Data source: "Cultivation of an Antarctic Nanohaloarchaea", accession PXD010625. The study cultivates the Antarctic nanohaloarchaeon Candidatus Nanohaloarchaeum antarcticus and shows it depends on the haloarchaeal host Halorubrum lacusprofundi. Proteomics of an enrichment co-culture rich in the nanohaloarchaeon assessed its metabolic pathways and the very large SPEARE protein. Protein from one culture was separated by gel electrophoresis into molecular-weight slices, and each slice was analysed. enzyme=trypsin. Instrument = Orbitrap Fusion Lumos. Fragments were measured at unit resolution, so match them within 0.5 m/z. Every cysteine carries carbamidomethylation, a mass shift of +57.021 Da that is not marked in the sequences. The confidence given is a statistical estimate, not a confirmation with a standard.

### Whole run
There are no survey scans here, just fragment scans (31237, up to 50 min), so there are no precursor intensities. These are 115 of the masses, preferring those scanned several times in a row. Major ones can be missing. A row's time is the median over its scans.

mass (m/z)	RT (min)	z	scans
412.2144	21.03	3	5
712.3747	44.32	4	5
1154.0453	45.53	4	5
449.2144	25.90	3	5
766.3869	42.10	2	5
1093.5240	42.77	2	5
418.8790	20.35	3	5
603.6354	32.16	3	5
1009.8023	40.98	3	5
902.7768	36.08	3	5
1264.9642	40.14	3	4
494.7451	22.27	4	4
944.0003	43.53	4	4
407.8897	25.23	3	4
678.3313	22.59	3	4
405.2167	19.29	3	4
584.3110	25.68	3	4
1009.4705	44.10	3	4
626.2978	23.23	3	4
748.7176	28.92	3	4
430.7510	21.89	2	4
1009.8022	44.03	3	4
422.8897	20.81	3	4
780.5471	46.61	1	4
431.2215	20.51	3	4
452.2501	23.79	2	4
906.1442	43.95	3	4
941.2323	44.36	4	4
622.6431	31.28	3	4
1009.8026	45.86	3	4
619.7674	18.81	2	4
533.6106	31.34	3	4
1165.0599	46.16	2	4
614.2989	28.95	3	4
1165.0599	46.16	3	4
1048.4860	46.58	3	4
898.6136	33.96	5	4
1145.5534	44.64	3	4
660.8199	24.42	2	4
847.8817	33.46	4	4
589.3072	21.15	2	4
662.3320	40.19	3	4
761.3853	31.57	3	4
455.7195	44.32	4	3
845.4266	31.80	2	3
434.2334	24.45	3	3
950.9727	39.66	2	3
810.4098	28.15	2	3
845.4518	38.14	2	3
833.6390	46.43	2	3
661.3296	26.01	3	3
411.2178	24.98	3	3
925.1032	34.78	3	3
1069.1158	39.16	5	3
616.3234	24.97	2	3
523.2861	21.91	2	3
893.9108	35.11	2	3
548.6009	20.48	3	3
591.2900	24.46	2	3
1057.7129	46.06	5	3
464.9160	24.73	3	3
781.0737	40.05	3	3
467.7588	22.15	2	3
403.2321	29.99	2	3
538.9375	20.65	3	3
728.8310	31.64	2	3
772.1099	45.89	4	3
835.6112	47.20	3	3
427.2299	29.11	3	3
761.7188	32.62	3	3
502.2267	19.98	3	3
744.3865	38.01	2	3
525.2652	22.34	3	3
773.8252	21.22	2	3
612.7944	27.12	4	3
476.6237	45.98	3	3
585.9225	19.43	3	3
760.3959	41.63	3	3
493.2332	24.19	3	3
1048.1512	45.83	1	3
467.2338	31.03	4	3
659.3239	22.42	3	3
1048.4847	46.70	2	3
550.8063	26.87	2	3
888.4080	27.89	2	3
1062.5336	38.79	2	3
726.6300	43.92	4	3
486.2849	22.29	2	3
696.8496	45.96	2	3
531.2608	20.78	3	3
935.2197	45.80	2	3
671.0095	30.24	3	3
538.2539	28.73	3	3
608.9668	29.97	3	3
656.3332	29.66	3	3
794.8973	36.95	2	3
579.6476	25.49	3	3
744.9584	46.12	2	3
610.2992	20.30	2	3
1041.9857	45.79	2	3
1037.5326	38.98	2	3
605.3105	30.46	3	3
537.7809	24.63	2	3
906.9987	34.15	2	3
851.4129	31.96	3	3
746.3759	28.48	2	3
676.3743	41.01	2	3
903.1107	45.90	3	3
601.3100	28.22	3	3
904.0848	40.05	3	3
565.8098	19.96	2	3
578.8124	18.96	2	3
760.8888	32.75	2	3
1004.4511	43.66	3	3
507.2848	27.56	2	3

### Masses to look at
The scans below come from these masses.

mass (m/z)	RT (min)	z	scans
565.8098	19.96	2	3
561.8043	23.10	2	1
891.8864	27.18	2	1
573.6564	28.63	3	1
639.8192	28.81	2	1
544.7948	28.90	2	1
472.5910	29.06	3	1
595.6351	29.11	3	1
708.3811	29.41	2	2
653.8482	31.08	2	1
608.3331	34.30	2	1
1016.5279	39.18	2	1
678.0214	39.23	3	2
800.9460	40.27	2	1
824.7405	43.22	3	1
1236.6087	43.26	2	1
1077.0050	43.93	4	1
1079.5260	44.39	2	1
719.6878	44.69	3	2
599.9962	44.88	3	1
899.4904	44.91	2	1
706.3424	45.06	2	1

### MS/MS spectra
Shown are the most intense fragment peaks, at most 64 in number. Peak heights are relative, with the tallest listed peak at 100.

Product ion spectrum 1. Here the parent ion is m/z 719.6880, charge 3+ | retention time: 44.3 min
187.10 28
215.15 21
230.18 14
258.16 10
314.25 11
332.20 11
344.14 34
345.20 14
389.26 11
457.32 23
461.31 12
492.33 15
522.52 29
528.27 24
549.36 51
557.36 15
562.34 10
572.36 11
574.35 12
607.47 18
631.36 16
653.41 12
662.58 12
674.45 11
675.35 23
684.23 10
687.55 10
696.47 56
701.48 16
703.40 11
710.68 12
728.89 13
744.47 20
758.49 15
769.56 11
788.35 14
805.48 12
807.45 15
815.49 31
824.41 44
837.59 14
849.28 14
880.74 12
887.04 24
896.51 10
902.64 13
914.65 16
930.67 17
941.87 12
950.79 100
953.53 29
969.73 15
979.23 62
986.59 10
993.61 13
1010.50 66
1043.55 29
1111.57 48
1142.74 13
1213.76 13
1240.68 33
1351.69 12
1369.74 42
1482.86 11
Possible identities:
1. DVEIAFIEETGEQFGFGLR (99%)
Explained peaks: y4 = 492.33, y5 = 549.36, y6 = 696.47, y7 = 824.41, y8 = 953.53, y9 = 1010.50, y10 = 1111.57, y11 = 1240.68, y12 = 1369.74, y13 = 1482.86, y14²⁺ = 815.49, b2 = 215.15, b3 = 344.14, b4 = 457.32, b5 = 528.27, b6 = 675.35, b7 = 788.35, b10²⁺ = 574.35, y7-NH3 = 807.45, y12-H2O = 1351.69, a2 = 187.10

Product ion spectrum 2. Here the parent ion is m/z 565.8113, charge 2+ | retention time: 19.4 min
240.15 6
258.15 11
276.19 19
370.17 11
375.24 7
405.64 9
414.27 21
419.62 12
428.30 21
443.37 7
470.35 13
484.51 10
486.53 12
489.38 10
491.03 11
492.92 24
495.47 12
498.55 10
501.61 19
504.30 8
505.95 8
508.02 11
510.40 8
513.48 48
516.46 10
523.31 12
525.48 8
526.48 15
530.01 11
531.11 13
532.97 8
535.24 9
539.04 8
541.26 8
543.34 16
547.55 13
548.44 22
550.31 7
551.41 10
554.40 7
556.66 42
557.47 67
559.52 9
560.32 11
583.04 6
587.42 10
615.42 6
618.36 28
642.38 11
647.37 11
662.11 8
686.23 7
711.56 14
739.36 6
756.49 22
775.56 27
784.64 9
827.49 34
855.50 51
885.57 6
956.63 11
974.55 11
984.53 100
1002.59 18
Possible identities:
1. RKLDENVEK (90%)
Explained peaks: y2 = 276.19, y3 = 375.24, y4 = 489.38, y5 = 618.36, y8 = 974.55, b4 = 513.48, b5 = 642.38, b6 = 756.49, b7 = 855.50, b8 = 984.53, y2-H2O = 258.15, b6-NH3 = 739.36, a7 = 827.49, precursor-H2O²⁺ = 556.66

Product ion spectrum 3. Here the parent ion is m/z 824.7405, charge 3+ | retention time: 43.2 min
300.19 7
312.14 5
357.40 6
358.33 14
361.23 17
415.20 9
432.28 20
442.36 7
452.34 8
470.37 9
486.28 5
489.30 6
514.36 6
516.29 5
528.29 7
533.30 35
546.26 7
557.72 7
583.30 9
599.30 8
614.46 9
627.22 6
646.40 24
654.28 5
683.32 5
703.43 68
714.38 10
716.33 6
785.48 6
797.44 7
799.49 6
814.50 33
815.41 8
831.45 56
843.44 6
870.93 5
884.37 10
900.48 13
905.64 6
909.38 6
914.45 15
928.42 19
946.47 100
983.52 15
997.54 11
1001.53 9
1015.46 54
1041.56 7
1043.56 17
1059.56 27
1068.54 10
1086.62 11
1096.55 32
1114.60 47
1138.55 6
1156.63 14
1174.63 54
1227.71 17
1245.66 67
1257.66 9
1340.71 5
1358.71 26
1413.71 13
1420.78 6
Possible identities:
1. LSVGIEDADDVIADLDQGLTAGER (99%)
Explained peaks: y3 = 361.23, y4 = 432.28, y5 = 533.30, y6 = 646.40, y7 = 703.43, y8 = 831.45, y9 = 946.47, y10 = 1059.56, y11 = 1174.63, y12 = 1245.66, y13 = 1358.71, b3 = 300.19, b4 = 357.40, b5 = 470.37, b6 = 599.30, b7 = 714.38, b8 = 785.48, b9 = 900.48, b10 = 1015.46, b11 = 1114.60, b12 = 1227.71, b14 = 1413.71, y4-NH3 = 415.20, y5-NH3 = 516.29, y10-H2O = 1041.56, y11-H2O = 1156.63, y13-H2O = 1340.71, y17-H2O²⁺ = 870.93, b5-H2O = 452.34, b10-H2O = 997.54, b11-H2O = 1096.55, a5 = 442.36, a11 = 1086.62, b12²⁺ or y12-H2O²⁺ = 614.46, y9-H2O or y18-H2O²⁺ = 928.42

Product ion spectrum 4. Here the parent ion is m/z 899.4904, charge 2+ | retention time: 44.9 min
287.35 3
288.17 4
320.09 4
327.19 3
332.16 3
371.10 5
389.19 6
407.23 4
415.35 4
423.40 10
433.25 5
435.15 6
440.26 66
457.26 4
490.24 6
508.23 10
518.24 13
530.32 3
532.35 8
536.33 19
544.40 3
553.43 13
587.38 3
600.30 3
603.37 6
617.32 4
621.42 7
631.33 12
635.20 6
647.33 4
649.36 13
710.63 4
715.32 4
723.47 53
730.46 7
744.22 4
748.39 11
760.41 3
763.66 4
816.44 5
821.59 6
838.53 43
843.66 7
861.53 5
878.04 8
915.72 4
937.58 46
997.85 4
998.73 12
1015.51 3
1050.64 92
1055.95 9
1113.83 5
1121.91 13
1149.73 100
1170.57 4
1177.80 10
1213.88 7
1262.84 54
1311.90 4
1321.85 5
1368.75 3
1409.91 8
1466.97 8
Possible identities:
1. TDDGFIVLVDGLLPPAR (99%)
Explained peaks: y4 = 440.26, y5 = 553.43, y7 = 723.47, y8 = 838.53, y9 = 937.58, y10 = 1050.64, y11 = 1149.73, y12 = 1262.84, y13 = 1409.91, y14 = 1466.97, b3 = 332.16, b4 = 389.19, b6 = 649.36, b7 = 748.39, b8 = 861.53, y4-NH3 = 423.40, y8-NH3 = 821.59, b4-H2O = 371.10, b5-H2O = 518.24, b6-H2O = 631.33, b7-H2O = 730.46, a5 = 508.23, a6 = 621.42, b5 or y5-NH3 = 536.33

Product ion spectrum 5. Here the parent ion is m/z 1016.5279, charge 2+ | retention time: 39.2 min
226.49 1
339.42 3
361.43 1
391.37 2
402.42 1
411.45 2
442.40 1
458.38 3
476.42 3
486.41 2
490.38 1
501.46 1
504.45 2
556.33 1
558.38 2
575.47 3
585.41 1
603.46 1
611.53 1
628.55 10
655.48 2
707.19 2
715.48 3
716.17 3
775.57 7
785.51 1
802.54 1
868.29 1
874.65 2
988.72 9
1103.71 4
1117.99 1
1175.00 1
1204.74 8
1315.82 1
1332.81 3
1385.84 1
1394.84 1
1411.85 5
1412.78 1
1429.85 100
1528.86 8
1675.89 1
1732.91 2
Possible identities:
1. EGIGFVPQTDNVFPGLSVR (99%)
Explained peaks: y6 = 628.55, y7 = 775.57, y8 = 874.65, y9 = 988.72, y10 = 1103.71, y11 = 1204.74, y12 = 1332.81, y13 = 1429.85, y13²⁺ = 715.48, y14 = 1528.86, b6 = 603.46, y13-H2O = 1411.85, b4-H2O = 339.42, b5-H2O = 486.41, b6-H2O = 585.41, a5 = 476.42, a6 = 575.47

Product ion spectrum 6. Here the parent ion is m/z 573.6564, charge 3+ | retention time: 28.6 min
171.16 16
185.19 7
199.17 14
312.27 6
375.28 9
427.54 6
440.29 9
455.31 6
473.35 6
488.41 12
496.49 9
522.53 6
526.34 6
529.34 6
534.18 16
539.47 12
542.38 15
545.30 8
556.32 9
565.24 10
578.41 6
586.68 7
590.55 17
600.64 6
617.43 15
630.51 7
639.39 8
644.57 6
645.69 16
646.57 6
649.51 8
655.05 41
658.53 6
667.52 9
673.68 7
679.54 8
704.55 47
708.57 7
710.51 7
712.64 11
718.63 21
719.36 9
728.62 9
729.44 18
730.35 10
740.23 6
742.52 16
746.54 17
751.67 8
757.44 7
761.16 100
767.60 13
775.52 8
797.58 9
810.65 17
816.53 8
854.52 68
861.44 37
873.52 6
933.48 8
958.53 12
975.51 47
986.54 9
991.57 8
Possible identities:
1. VVLVETSHPGNIGAVAR (99%)
Explained peaks: y5 = 473.35, y8 = 757.44, y9 = 854.52, y10 = 991.57, y10²⁺ = 496.49, y12²⁺ = 590.55, y13²⁺ = 655.05, y14²⁺ = 704.55, y15²⁺ = 761.16, y16²⁺ = 810.65, b2 = 199.17, b3 = 312.27, y5-H2O = 455.31, b7-H2O = 710.51, a2 = 171.16, b7 or b15-H2O²⁺ = 728.62

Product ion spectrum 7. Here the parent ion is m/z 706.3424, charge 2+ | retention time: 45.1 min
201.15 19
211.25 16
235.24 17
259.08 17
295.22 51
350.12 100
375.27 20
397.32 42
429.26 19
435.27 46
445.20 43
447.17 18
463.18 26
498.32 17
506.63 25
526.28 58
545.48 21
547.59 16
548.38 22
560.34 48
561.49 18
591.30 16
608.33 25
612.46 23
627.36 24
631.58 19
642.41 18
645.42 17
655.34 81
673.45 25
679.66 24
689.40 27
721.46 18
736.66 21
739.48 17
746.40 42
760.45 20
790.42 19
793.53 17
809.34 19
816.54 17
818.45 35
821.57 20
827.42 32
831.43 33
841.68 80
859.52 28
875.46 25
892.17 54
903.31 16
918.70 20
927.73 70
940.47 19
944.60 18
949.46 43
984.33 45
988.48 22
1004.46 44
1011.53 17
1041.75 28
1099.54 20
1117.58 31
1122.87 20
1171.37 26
Possible identities:
1. YADIPLWEEYL (99%)
Explained peaks: y2 = 295.22, y5 = 739.48, y7 = 949.46, b2 = 235.24, b3 = 350.12, b4 = 463.18, b5 = 560.34, b6 = 673.45, b7 = 859.52, b8 = 988.48, b9 = 1117.58, b4-H2O = 445.20, b9-H2O = 1099.54, a4 = 435.27, a6 = 645.42, b5 iso1 = 561.49

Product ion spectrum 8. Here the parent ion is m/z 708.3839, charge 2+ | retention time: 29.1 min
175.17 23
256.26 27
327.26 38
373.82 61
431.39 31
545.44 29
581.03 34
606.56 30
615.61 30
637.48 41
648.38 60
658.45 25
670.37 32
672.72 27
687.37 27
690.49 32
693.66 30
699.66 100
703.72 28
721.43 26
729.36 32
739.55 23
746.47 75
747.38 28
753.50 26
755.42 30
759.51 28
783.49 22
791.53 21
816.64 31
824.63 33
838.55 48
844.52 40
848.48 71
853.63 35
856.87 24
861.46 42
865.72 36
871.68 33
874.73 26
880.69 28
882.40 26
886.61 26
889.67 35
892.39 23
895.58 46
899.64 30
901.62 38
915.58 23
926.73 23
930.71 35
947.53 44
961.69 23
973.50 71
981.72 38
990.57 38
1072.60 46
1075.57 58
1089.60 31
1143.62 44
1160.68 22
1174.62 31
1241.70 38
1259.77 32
Possible identities:
1. AALAVEDALSGSRR (99%)
Explained peaks: y1 = 175.17, y7 = 746.47, y7²⁺ = 373.82, y8 = 861.46, y8²⁺ = 431.39, y9 = 990.57, y10 = 1089.60, y10²⁺ = 545.44, y11 = 1160.68, y11²⁺ = 581.03, y12²⁺ = 637.48, b3 = 256.26, b4 = 327.26, b7 = 670.37, b13 = 1241.70, y6-NH3 = 658.45, precursor-H2O²⁺ = 699.66, y7 iso1 = 747.38

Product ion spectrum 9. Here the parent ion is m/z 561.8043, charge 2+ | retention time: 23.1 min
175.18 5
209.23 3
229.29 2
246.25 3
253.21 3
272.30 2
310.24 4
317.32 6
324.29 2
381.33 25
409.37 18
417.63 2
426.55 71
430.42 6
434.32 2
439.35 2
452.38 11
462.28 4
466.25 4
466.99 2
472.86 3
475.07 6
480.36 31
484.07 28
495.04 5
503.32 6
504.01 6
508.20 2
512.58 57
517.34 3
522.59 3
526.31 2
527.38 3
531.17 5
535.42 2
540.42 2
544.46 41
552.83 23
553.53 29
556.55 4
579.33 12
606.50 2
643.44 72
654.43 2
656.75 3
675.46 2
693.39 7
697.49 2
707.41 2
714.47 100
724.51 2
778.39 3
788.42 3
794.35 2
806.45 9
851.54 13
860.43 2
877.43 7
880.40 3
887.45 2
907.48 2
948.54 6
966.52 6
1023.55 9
Possible identities:
1. VGDHAVNIAAR (99%)
Explained peaks: y1 = 175.18, y2 = 246.25, y3 = 317.32, y4 = 430.42, y5 = 544.46, y6 = 643.44, y7 = 714.47, y8 = 851.54, y8²⁺ = 426.55, y9 = 966.52, y9²⁺ = 484.07, y10 = 1023.55, y10²⁺ = 512.58, b4 = 409.37, b5 = 480.36, b6 = 579.33, b7 = 693.39, b8 = 806.45, b9 = 877.43, y5-NH3 = 527.38, y7-NH3 = 697.49, b5-H2O = 462.28, b7-H2O = 675.46, b8-H2O = 788.42, b9-NH3 = 860.43, a4 = 381.33, precursor-H2O²⁺ = 552.83

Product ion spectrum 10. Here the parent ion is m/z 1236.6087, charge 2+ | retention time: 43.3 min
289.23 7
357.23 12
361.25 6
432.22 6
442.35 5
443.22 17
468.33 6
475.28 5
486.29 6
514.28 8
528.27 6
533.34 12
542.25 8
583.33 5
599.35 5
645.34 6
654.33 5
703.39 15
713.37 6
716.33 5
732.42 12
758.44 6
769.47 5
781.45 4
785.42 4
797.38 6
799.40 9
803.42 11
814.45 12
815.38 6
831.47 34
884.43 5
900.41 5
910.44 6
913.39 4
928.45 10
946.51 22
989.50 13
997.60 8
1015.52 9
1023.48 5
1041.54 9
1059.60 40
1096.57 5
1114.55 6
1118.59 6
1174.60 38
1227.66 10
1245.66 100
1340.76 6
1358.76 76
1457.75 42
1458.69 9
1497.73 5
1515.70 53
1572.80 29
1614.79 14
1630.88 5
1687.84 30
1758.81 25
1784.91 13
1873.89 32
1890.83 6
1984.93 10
Same neutral mass as scan 3, in a different charge state and at about the same time. Shared peaks include that scan's y5, y7, y8, y9, y10, y11, y12 and y13.
Possible identities:
1. LSVGIEDADDVIADLDQGLTAGER (99%)
Explained peaks: y3 = 361.25, y4 = 432.22, y5 = 533.34, y7 = 703.39, y8 = 831.47, y9 = 946.51, y10 = 1059.60, y11 = 1174.60, y12 = 1245.66, y13 = 1358.76, y14 = 1457.75, y15 = 1572.80, y16 = 1687.84, y17 = 1758.81, y18 = 1873.89, b4 = 357.23, b6 = 599.35, b8 = 785.42, b9 = 900.41, b10 = 1015.52, b11 = 1114.55, y8-NH3 = 814.45, y10-H2O = 1041.54, y13-H2O = 1340.76, y19-H2O = 1984.93, b10-H2O = 997.60, b11-H2O = 1096.57, a5 = 442.35, y9-H2O or y18-H2O²⁺ = 928.45, y8-NH3 iso1 = 815.38, y14 iso1 = 1458.69

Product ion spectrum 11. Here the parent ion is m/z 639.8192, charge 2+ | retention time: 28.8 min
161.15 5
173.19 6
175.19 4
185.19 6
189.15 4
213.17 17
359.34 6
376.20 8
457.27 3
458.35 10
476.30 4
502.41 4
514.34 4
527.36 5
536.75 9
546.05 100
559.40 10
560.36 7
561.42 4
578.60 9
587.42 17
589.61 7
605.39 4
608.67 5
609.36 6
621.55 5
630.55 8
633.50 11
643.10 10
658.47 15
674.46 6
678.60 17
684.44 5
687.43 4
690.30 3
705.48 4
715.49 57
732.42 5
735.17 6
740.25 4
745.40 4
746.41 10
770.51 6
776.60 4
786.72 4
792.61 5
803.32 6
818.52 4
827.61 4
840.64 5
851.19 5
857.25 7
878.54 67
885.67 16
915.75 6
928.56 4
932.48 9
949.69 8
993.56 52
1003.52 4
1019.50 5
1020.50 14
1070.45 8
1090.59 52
Possible identities:
1. TSPDYGAEVALR (99%)
Explained peaks: y1 = 175.19, y3 = 359.34, y4 = 458.35, y5 = 587.42, y6 = 658.47, y7 = 715.49, y8 = 878.54, y9 = 993.56, y10 = 1090.59, y10²⁺ = 546.05, b2 = 189.15, b8-H2O = 803.32, a2 = 161.15

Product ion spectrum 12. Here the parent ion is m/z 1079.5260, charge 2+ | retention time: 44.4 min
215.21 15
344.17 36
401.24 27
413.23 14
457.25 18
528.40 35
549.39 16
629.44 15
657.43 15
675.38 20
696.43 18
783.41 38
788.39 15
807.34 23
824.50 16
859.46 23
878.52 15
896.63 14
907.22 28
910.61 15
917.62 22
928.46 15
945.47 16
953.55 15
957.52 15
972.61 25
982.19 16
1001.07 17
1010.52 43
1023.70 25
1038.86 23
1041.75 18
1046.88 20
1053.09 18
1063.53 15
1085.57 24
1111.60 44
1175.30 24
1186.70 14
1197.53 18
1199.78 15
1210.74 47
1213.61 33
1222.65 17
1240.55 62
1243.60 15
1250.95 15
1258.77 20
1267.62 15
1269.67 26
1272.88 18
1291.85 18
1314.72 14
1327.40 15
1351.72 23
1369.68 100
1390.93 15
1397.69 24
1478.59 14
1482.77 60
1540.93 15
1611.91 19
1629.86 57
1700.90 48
Possible identities:
1. DVEIAFIEETGEQFGFGLR via the M+1 peak (99%)
Explained peaks: y5 = 549.39, y6 = 696.43, y7 = 824.50, y8 = 953.55, y9 = 1010.52, y10 = 1111.60, y11 = 1240.55, y12 = 1369.68, y13 = 1482.77, y14 = 1629.86, y15 = 1700.90, b2 = 215.21, b3 = 344.17, b4 = 457.25, b5 = 528.40, b6 = 675.38, b7 = 788.39, b8 = 917.62, y11-H2O = 1222.65, y12-H2O = 1351.72, b6-H2O = 657.43, b11-H2O = 1186.70

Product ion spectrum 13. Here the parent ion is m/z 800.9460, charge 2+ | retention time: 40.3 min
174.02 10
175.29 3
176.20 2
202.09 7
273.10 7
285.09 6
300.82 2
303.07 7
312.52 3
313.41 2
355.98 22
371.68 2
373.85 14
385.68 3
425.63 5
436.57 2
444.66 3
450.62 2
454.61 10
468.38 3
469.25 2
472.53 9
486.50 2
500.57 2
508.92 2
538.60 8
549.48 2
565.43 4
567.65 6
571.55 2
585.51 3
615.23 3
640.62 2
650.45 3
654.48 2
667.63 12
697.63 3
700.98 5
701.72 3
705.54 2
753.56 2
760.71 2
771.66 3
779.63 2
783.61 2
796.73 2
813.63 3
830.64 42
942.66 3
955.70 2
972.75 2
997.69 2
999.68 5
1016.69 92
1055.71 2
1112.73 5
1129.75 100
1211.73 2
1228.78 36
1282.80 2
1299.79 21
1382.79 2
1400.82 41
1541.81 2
Possible identities:
1. TVTAVLWYELLHR (99%)
Explained peaks: y1 = 175.29, y2 = 312.52, y3 = 425.63, y4 = 538.60, y5 = 667.63, y6 = 830.64, y7 = 1016.69, y7²⁺ = 508.92, y8 = 1129.75, y8²⁺ = 565.43, y9 = 1228.78, y9²⁺ = 615.23, y10 = 1299.79, y11 = 1400.82, y11²⁺ = 700.98, b5 = 472.53, b6 = 585.51, b7 = 771.66, y6-NH3 = 813.63, y7-NH3 = 999.68, y8-NH3 = 1112.73, y11-H2O = 1382.79, b5-H2O = 454.61, b6-H2O = 567.65, b7-H2O = 753.56

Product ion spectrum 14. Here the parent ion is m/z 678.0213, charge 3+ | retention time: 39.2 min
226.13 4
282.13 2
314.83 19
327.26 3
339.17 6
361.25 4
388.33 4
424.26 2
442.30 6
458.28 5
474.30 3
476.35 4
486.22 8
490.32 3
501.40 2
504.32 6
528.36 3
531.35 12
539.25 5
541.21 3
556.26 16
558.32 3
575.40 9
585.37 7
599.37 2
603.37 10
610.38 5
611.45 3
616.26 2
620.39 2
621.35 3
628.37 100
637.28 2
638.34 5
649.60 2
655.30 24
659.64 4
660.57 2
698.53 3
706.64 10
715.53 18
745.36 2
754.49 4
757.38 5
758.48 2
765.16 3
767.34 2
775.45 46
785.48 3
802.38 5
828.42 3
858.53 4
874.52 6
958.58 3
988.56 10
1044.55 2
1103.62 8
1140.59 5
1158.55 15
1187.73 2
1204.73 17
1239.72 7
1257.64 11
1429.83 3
The same neutral mass as scan 5, at another charge and at about the same time. Shared peaks include scan 5's y6, y7, y8, y9, y10, y11, y13 and y13²⁺.
Possible identities:
1. EGIGFVPQTDNVFPGLSVR (99%)
Explained peaks: y3 = 361.25, y4 = 474.30, y5 = 531.35, y6 = 628.37, y6²⁺ = 314.83, y7 = 775.45, y7²⁺ = 388.33, y8 = 874.52, y9 = 988.56, y10 = 1103.62, y11 = 1204.73, y13 = 1429.83, y13²⁺ = 715.53, y14²⁺ = 765.16, b5 = 504.32, b6 = 603.37, b8 = 828.42, b10 = 1044.55, b11 = 1158.55, b12 = 1257.64, y6-H2O = 610.38, y7-H2O = 757.38, y13-H2O²⁺ = 706.64, b3-H2O = 282.13, b4-H2O = 339.17, b5-H2O = 486.22, b6-H2O = 585.37, b11-H2O = 1140.59, b12-H2O = 1239.72, a6 = 575.40

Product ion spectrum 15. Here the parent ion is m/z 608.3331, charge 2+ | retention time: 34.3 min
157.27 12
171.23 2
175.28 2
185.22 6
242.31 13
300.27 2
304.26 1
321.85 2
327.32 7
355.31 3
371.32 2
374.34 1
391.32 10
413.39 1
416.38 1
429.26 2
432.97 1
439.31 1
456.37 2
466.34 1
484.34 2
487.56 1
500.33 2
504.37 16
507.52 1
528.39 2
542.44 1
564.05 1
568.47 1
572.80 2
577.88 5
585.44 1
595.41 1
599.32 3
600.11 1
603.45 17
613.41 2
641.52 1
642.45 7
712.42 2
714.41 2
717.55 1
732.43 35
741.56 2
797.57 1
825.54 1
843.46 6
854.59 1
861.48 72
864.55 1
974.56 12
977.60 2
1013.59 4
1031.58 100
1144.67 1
Possible identities:
1. ALGLEEVISER (99%)
Explained peaks: y3 = 391.32, y4 = 504.37, y5 = 603.45, y6 = 732.43, y7 = 861.48, y8 = 974.56, y9 = 1031.58, b2 = 185.22, b3 = 242.31, b4 = 355.31, b6 = 613.41, b7 = 712.42, y7-H2O = 843.46, a4 = 327.32, a2 or y1-H2O = 157.27, precursor-H2O²⁺ = 599.32

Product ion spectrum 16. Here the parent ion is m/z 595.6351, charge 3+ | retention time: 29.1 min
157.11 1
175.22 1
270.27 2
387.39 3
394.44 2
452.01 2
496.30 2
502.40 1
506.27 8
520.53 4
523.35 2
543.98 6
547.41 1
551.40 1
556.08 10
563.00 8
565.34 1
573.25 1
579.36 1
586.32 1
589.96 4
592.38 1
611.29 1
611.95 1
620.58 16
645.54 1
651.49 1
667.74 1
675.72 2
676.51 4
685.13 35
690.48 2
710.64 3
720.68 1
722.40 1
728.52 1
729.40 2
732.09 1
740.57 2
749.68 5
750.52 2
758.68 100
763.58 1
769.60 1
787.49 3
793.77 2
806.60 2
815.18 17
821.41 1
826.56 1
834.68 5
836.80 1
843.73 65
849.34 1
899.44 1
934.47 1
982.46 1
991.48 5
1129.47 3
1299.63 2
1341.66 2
Possible identities: no reliable match

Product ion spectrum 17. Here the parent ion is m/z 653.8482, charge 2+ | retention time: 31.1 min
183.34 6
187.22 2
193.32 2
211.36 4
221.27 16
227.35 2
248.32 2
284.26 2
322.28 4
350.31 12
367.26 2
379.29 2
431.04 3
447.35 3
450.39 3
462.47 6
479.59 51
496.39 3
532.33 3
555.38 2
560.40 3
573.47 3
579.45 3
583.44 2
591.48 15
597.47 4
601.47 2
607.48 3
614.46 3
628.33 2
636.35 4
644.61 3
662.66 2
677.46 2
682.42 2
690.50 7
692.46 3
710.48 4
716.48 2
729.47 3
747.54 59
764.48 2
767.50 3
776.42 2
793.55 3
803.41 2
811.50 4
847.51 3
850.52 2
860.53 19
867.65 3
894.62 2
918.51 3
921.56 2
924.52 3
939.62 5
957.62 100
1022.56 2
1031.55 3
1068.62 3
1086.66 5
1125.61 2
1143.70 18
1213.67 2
Possible identities:
1. YGEPIGVETLTK (99%)
Explained peaks: y2 = 248.32, y4 = 462.47, y5 = 591.48, y6 = 690.50, y7 = 747.54, y8 = 860.53, y9 = 957.62, y9²⁺ = 479.59, y10 = 1086.66, y11 = 1143.70, b2 = 221.27, b3 = 350.31, b4 = 447.35, b5 = 560.40, b7 = 716.48, y5-H2O = 573.47, y7-H2O = 729.47, y9-H2O = 939.62, y10-H2O = 1068.62, a3 = 322.28, a5 = 532.33

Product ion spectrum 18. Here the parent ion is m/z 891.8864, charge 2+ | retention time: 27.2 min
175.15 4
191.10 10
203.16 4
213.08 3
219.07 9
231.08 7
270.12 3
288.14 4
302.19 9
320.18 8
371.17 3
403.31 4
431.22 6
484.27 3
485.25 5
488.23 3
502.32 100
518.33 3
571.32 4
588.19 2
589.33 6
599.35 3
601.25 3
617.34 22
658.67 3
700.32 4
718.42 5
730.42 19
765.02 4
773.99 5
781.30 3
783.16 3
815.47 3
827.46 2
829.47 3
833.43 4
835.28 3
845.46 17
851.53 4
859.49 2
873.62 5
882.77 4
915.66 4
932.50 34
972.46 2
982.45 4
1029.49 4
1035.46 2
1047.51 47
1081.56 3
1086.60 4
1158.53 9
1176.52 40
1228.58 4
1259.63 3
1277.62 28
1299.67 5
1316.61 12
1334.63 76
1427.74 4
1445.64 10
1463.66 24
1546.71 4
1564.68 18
Possible identities:
1. AFTEGTEDSDIDPTER (99%)
Explained peaks: y1 = 175.15, y4 = 502.32, y5 = 617.34, y6 = 730.42, y7 = 845.46, y8 = 932.50, y9 = 1047.51, y10 = 1176.52, y11 = 1277.62, y12 = 1334.63, y13 = 1463.66, y14 = 1564.68, b2 = 219.07, b3 = 320.18, b8 = 851.53, y4-H2O = 484.27, y4-NH3 = 485.25, y5-H2O = 599.35, y7-H2O = 827.46, y9-H2O = 1029.49, y10-H2O = 1158.53, y11-H2O = 1259.63, y12-H2O = 1316.61, y13-H2O = 1445.64, y14-H2O = 1546.71, b3-H2O = 302.19, b4-H2O = 431.22, b5-H2O = 488.23, b6-H2O = 589.33, b7-H2O = 718.42, b8-H2O = 833.43, b10-H2O = 1035.46, a2 = 191.10

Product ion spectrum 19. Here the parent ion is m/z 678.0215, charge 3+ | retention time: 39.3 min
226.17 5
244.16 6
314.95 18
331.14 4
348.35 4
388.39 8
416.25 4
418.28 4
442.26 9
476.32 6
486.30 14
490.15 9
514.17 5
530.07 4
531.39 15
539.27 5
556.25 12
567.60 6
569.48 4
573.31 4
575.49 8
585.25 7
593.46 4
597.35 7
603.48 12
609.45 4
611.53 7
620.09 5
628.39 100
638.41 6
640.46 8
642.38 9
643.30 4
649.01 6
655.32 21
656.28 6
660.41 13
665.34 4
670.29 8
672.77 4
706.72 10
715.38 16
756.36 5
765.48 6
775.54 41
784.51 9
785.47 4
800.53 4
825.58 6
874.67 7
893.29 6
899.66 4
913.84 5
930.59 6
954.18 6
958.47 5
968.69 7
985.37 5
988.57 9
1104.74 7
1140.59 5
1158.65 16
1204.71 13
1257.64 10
Same precursor as scan 14 and at about the same time. Shared peaks include scan 14's y6, y6²⁺, y7, y7²⁺, y8, y9, y11 and y13²⁺.
Possible identities:
1. EGIGFVPQTDNVFPGLSVR (90%)
Explained peaks: y5 = 531.39, y6 = 628.39, y6²⁺ = 314.95, y7 = 775.54, y7²⁺ = 388.39, y8 = 874.67, y9 = 988.57, y11 = 1204.71, y13²⁺ = 715.38, b6 = 603.48, b11 = 1158.65, b12 = 1257.64, b11-H2O = 1140.59, a5 = 476.32, a8 = 800.53

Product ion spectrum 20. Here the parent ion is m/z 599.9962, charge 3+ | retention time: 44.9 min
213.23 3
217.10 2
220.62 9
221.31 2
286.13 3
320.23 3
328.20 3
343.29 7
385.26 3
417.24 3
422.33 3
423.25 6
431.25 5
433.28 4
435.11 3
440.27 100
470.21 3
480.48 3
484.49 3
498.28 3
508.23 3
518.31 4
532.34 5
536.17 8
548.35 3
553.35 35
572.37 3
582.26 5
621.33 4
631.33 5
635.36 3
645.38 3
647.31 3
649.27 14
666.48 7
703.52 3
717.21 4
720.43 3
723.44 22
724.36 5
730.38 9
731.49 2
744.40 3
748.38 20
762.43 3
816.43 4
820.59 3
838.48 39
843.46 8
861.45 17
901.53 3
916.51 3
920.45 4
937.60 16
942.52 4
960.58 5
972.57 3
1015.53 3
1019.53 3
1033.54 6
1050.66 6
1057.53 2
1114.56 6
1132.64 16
The same neutral mass as scan 4, in a different charge state and at about the same time. Recurring here: scan 4's b7, b8, y4, y5, y7, y8, y9 and y10.
Possible identities:
1. TDDGFIVLVDGLLPPAR (99%)
Explained peaks: y3 = 343.29, y4 = 440.27, y4²⁺ = 220.62, y5 = 553.35, y6 = 666.48, y7 = 723.44, y8 = 838.48, y9 = 937.60, y10 = 1050.66, b2 = 217.10, b5 = 536.17, b6 = 649.27, b7 = 748.38, b8 = 861.45, b8²⁺ = 431.25, b9 = 960.58, b11 = 1132.64, y4-NH3 = 423.25, b6-H2O = 631.33, b7-H2O = 730.38, b8-H2O = 843.46, b9-H2O = 942.52, b10-H2O = 1057.53, b11-H2O = 1114.56, y7 iso1 = 724.36, b7-H2O iso1 = 731.49

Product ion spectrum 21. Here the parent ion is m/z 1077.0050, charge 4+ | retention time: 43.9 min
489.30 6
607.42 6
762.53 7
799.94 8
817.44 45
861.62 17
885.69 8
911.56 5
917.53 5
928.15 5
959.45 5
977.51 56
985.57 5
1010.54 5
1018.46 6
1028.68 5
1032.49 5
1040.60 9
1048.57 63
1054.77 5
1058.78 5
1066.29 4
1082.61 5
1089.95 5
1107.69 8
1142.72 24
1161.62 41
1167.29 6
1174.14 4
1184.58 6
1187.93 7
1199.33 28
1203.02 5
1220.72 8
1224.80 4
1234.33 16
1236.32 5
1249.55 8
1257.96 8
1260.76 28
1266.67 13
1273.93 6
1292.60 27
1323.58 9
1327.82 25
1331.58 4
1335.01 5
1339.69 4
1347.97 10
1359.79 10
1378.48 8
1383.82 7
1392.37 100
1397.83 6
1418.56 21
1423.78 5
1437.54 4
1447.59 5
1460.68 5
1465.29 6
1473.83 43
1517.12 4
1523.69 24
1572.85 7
Possible identities:
1. YSPEKGGPTDEVYGFDAFHDAIADAEYVVLACPLTETTR (90%)
Explained peaks: y5 = 607.42, y7 = 817.44, y8 = 977.51, y9 = 1048.57, y10 = 1161.62, y11 = 1260.76, y12 = 1359.79, y24²⁺ = 1339.69, b9 = 917.53, b10 = 1032.49, b13 = 1423.78, b21²⁺ = 1142.72, b22²⁺ = 1199.33, b22³⁺ = 799.94, b25²⁺ = 1327.82, b25³⁺ = 885.69, b26²⁺ = 1392.37, b27²⁺ = 1473.83, y8-H2O = 959.45, b19-H2O²⁺ = 1040.60, y34³⁺ or b23²⁺ = 1234.33

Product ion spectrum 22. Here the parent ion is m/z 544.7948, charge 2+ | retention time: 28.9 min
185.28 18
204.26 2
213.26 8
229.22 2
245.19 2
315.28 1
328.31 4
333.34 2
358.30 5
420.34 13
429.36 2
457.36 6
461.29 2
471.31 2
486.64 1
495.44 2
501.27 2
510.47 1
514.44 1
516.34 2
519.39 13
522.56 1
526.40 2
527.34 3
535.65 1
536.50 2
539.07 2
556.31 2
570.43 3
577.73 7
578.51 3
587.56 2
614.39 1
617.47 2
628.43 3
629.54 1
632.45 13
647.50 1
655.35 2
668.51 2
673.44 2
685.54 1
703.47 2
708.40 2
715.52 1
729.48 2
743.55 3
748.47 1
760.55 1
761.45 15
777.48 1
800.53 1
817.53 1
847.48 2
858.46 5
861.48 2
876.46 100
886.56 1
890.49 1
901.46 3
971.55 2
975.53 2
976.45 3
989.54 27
Possible identities:
1. VLDELVSEGK (99%)
Explained peaks: y2 = 204.26, y3 = 333.34, y4 = 420.34, y5 = 519.39, y6 = 632.45, y7 = 761.45, y8 = 876.46, y9 = 989.54, b2 = 213.26, b3 = 328.31, b4 = 457.36, b5 = 570.43, y7-H2O = 743.55, y8-H2O = 858.46, a2 = 185.28

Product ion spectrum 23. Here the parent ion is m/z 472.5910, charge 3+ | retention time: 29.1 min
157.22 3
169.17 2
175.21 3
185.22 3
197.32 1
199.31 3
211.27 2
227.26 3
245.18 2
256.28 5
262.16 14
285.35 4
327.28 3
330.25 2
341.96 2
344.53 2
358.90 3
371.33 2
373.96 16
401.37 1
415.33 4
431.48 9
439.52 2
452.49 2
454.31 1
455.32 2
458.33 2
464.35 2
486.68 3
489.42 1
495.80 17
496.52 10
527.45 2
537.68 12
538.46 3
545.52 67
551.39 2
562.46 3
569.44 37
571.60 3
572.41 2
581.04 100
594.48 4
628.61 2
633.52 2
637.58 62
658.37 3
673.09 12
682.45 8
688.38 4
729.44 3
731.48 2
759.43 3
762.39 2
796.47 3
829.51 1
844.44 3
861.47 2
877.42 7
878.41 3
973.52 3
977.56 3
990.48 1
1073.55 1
The same neutral mass as scan 8, in a different charge state and at about the same time. The peaks in common include scan 8's y1, y7²⁺, y8, y8²⁺, y9, y10²⁺, y11²⁺ and y12²⁺.
Possible identities:
1. AALAVEDALSGSRR (98%)
Explained peaks: y1 = 175.21, y5 = 562.46, y7²⁺ = 373.96, y8 = 861.47, y8²⁺ = 431.48, y9 = 990.48, y9²⁺ = 495.80, y10²⁺ = 545.52, y11²⁺ = 581.04, y12²⁺ = 637.58, y13²⁺ = 673.09, b3 = 256.28, b4 = 327.28, y4-NH3 = 458.33, y6-NH3 = 658.37, y7-NH3 = 729.44, y8-NH3 = 844.44, y9-NH3 = 973.52

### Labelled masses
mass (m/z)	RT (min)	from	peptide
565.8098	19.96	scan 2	RKLDENVEK
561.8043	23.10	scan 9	VGDHAVNIAAR
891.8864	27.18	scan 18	AFTEGTEDSDIDPTER
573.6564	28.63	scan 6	VVLVETSHPGNIGAVAR
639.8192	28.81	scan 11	TSPDYGAEVALR
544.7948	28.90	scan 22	VLDELVSEGK
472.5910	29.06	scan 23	AALAVEDALSGSRR
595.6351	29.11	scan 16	unassigned
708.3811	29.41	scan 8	AALAVEDALSGSRR
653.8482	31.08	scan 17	YGEPIGVETLTK
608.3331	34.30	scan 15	ALGLEEVISER
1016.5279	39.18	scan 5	EGIGFVPQTDNVFPGLSVR
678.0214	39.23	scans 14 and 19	EGIGFVPQTDNVFPGLSVR
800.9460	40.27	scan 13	TVTAVLWYELLHR
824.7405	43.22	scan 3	LSVGIEDADDVIADLDQGLTAGER
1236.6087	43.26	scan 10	LSVGIEDADDVIADLDQGLTAGER
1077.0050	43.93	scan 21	YSPEKGGPTDEVYGFDAFHDAIADAEYVVLACPLTETTR
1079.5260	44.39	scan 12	DVEIAFIEETGEQFGFGLR via the M+1 peak
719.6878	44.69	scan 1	DVEIAFIEETGEQFGFGLR
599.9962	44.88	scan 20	TDDGFIVLVDGLLPPAR
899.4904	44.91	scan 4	TDDGFIVLVDGLLPPAR
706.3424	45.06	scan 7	YADIPLWEEYL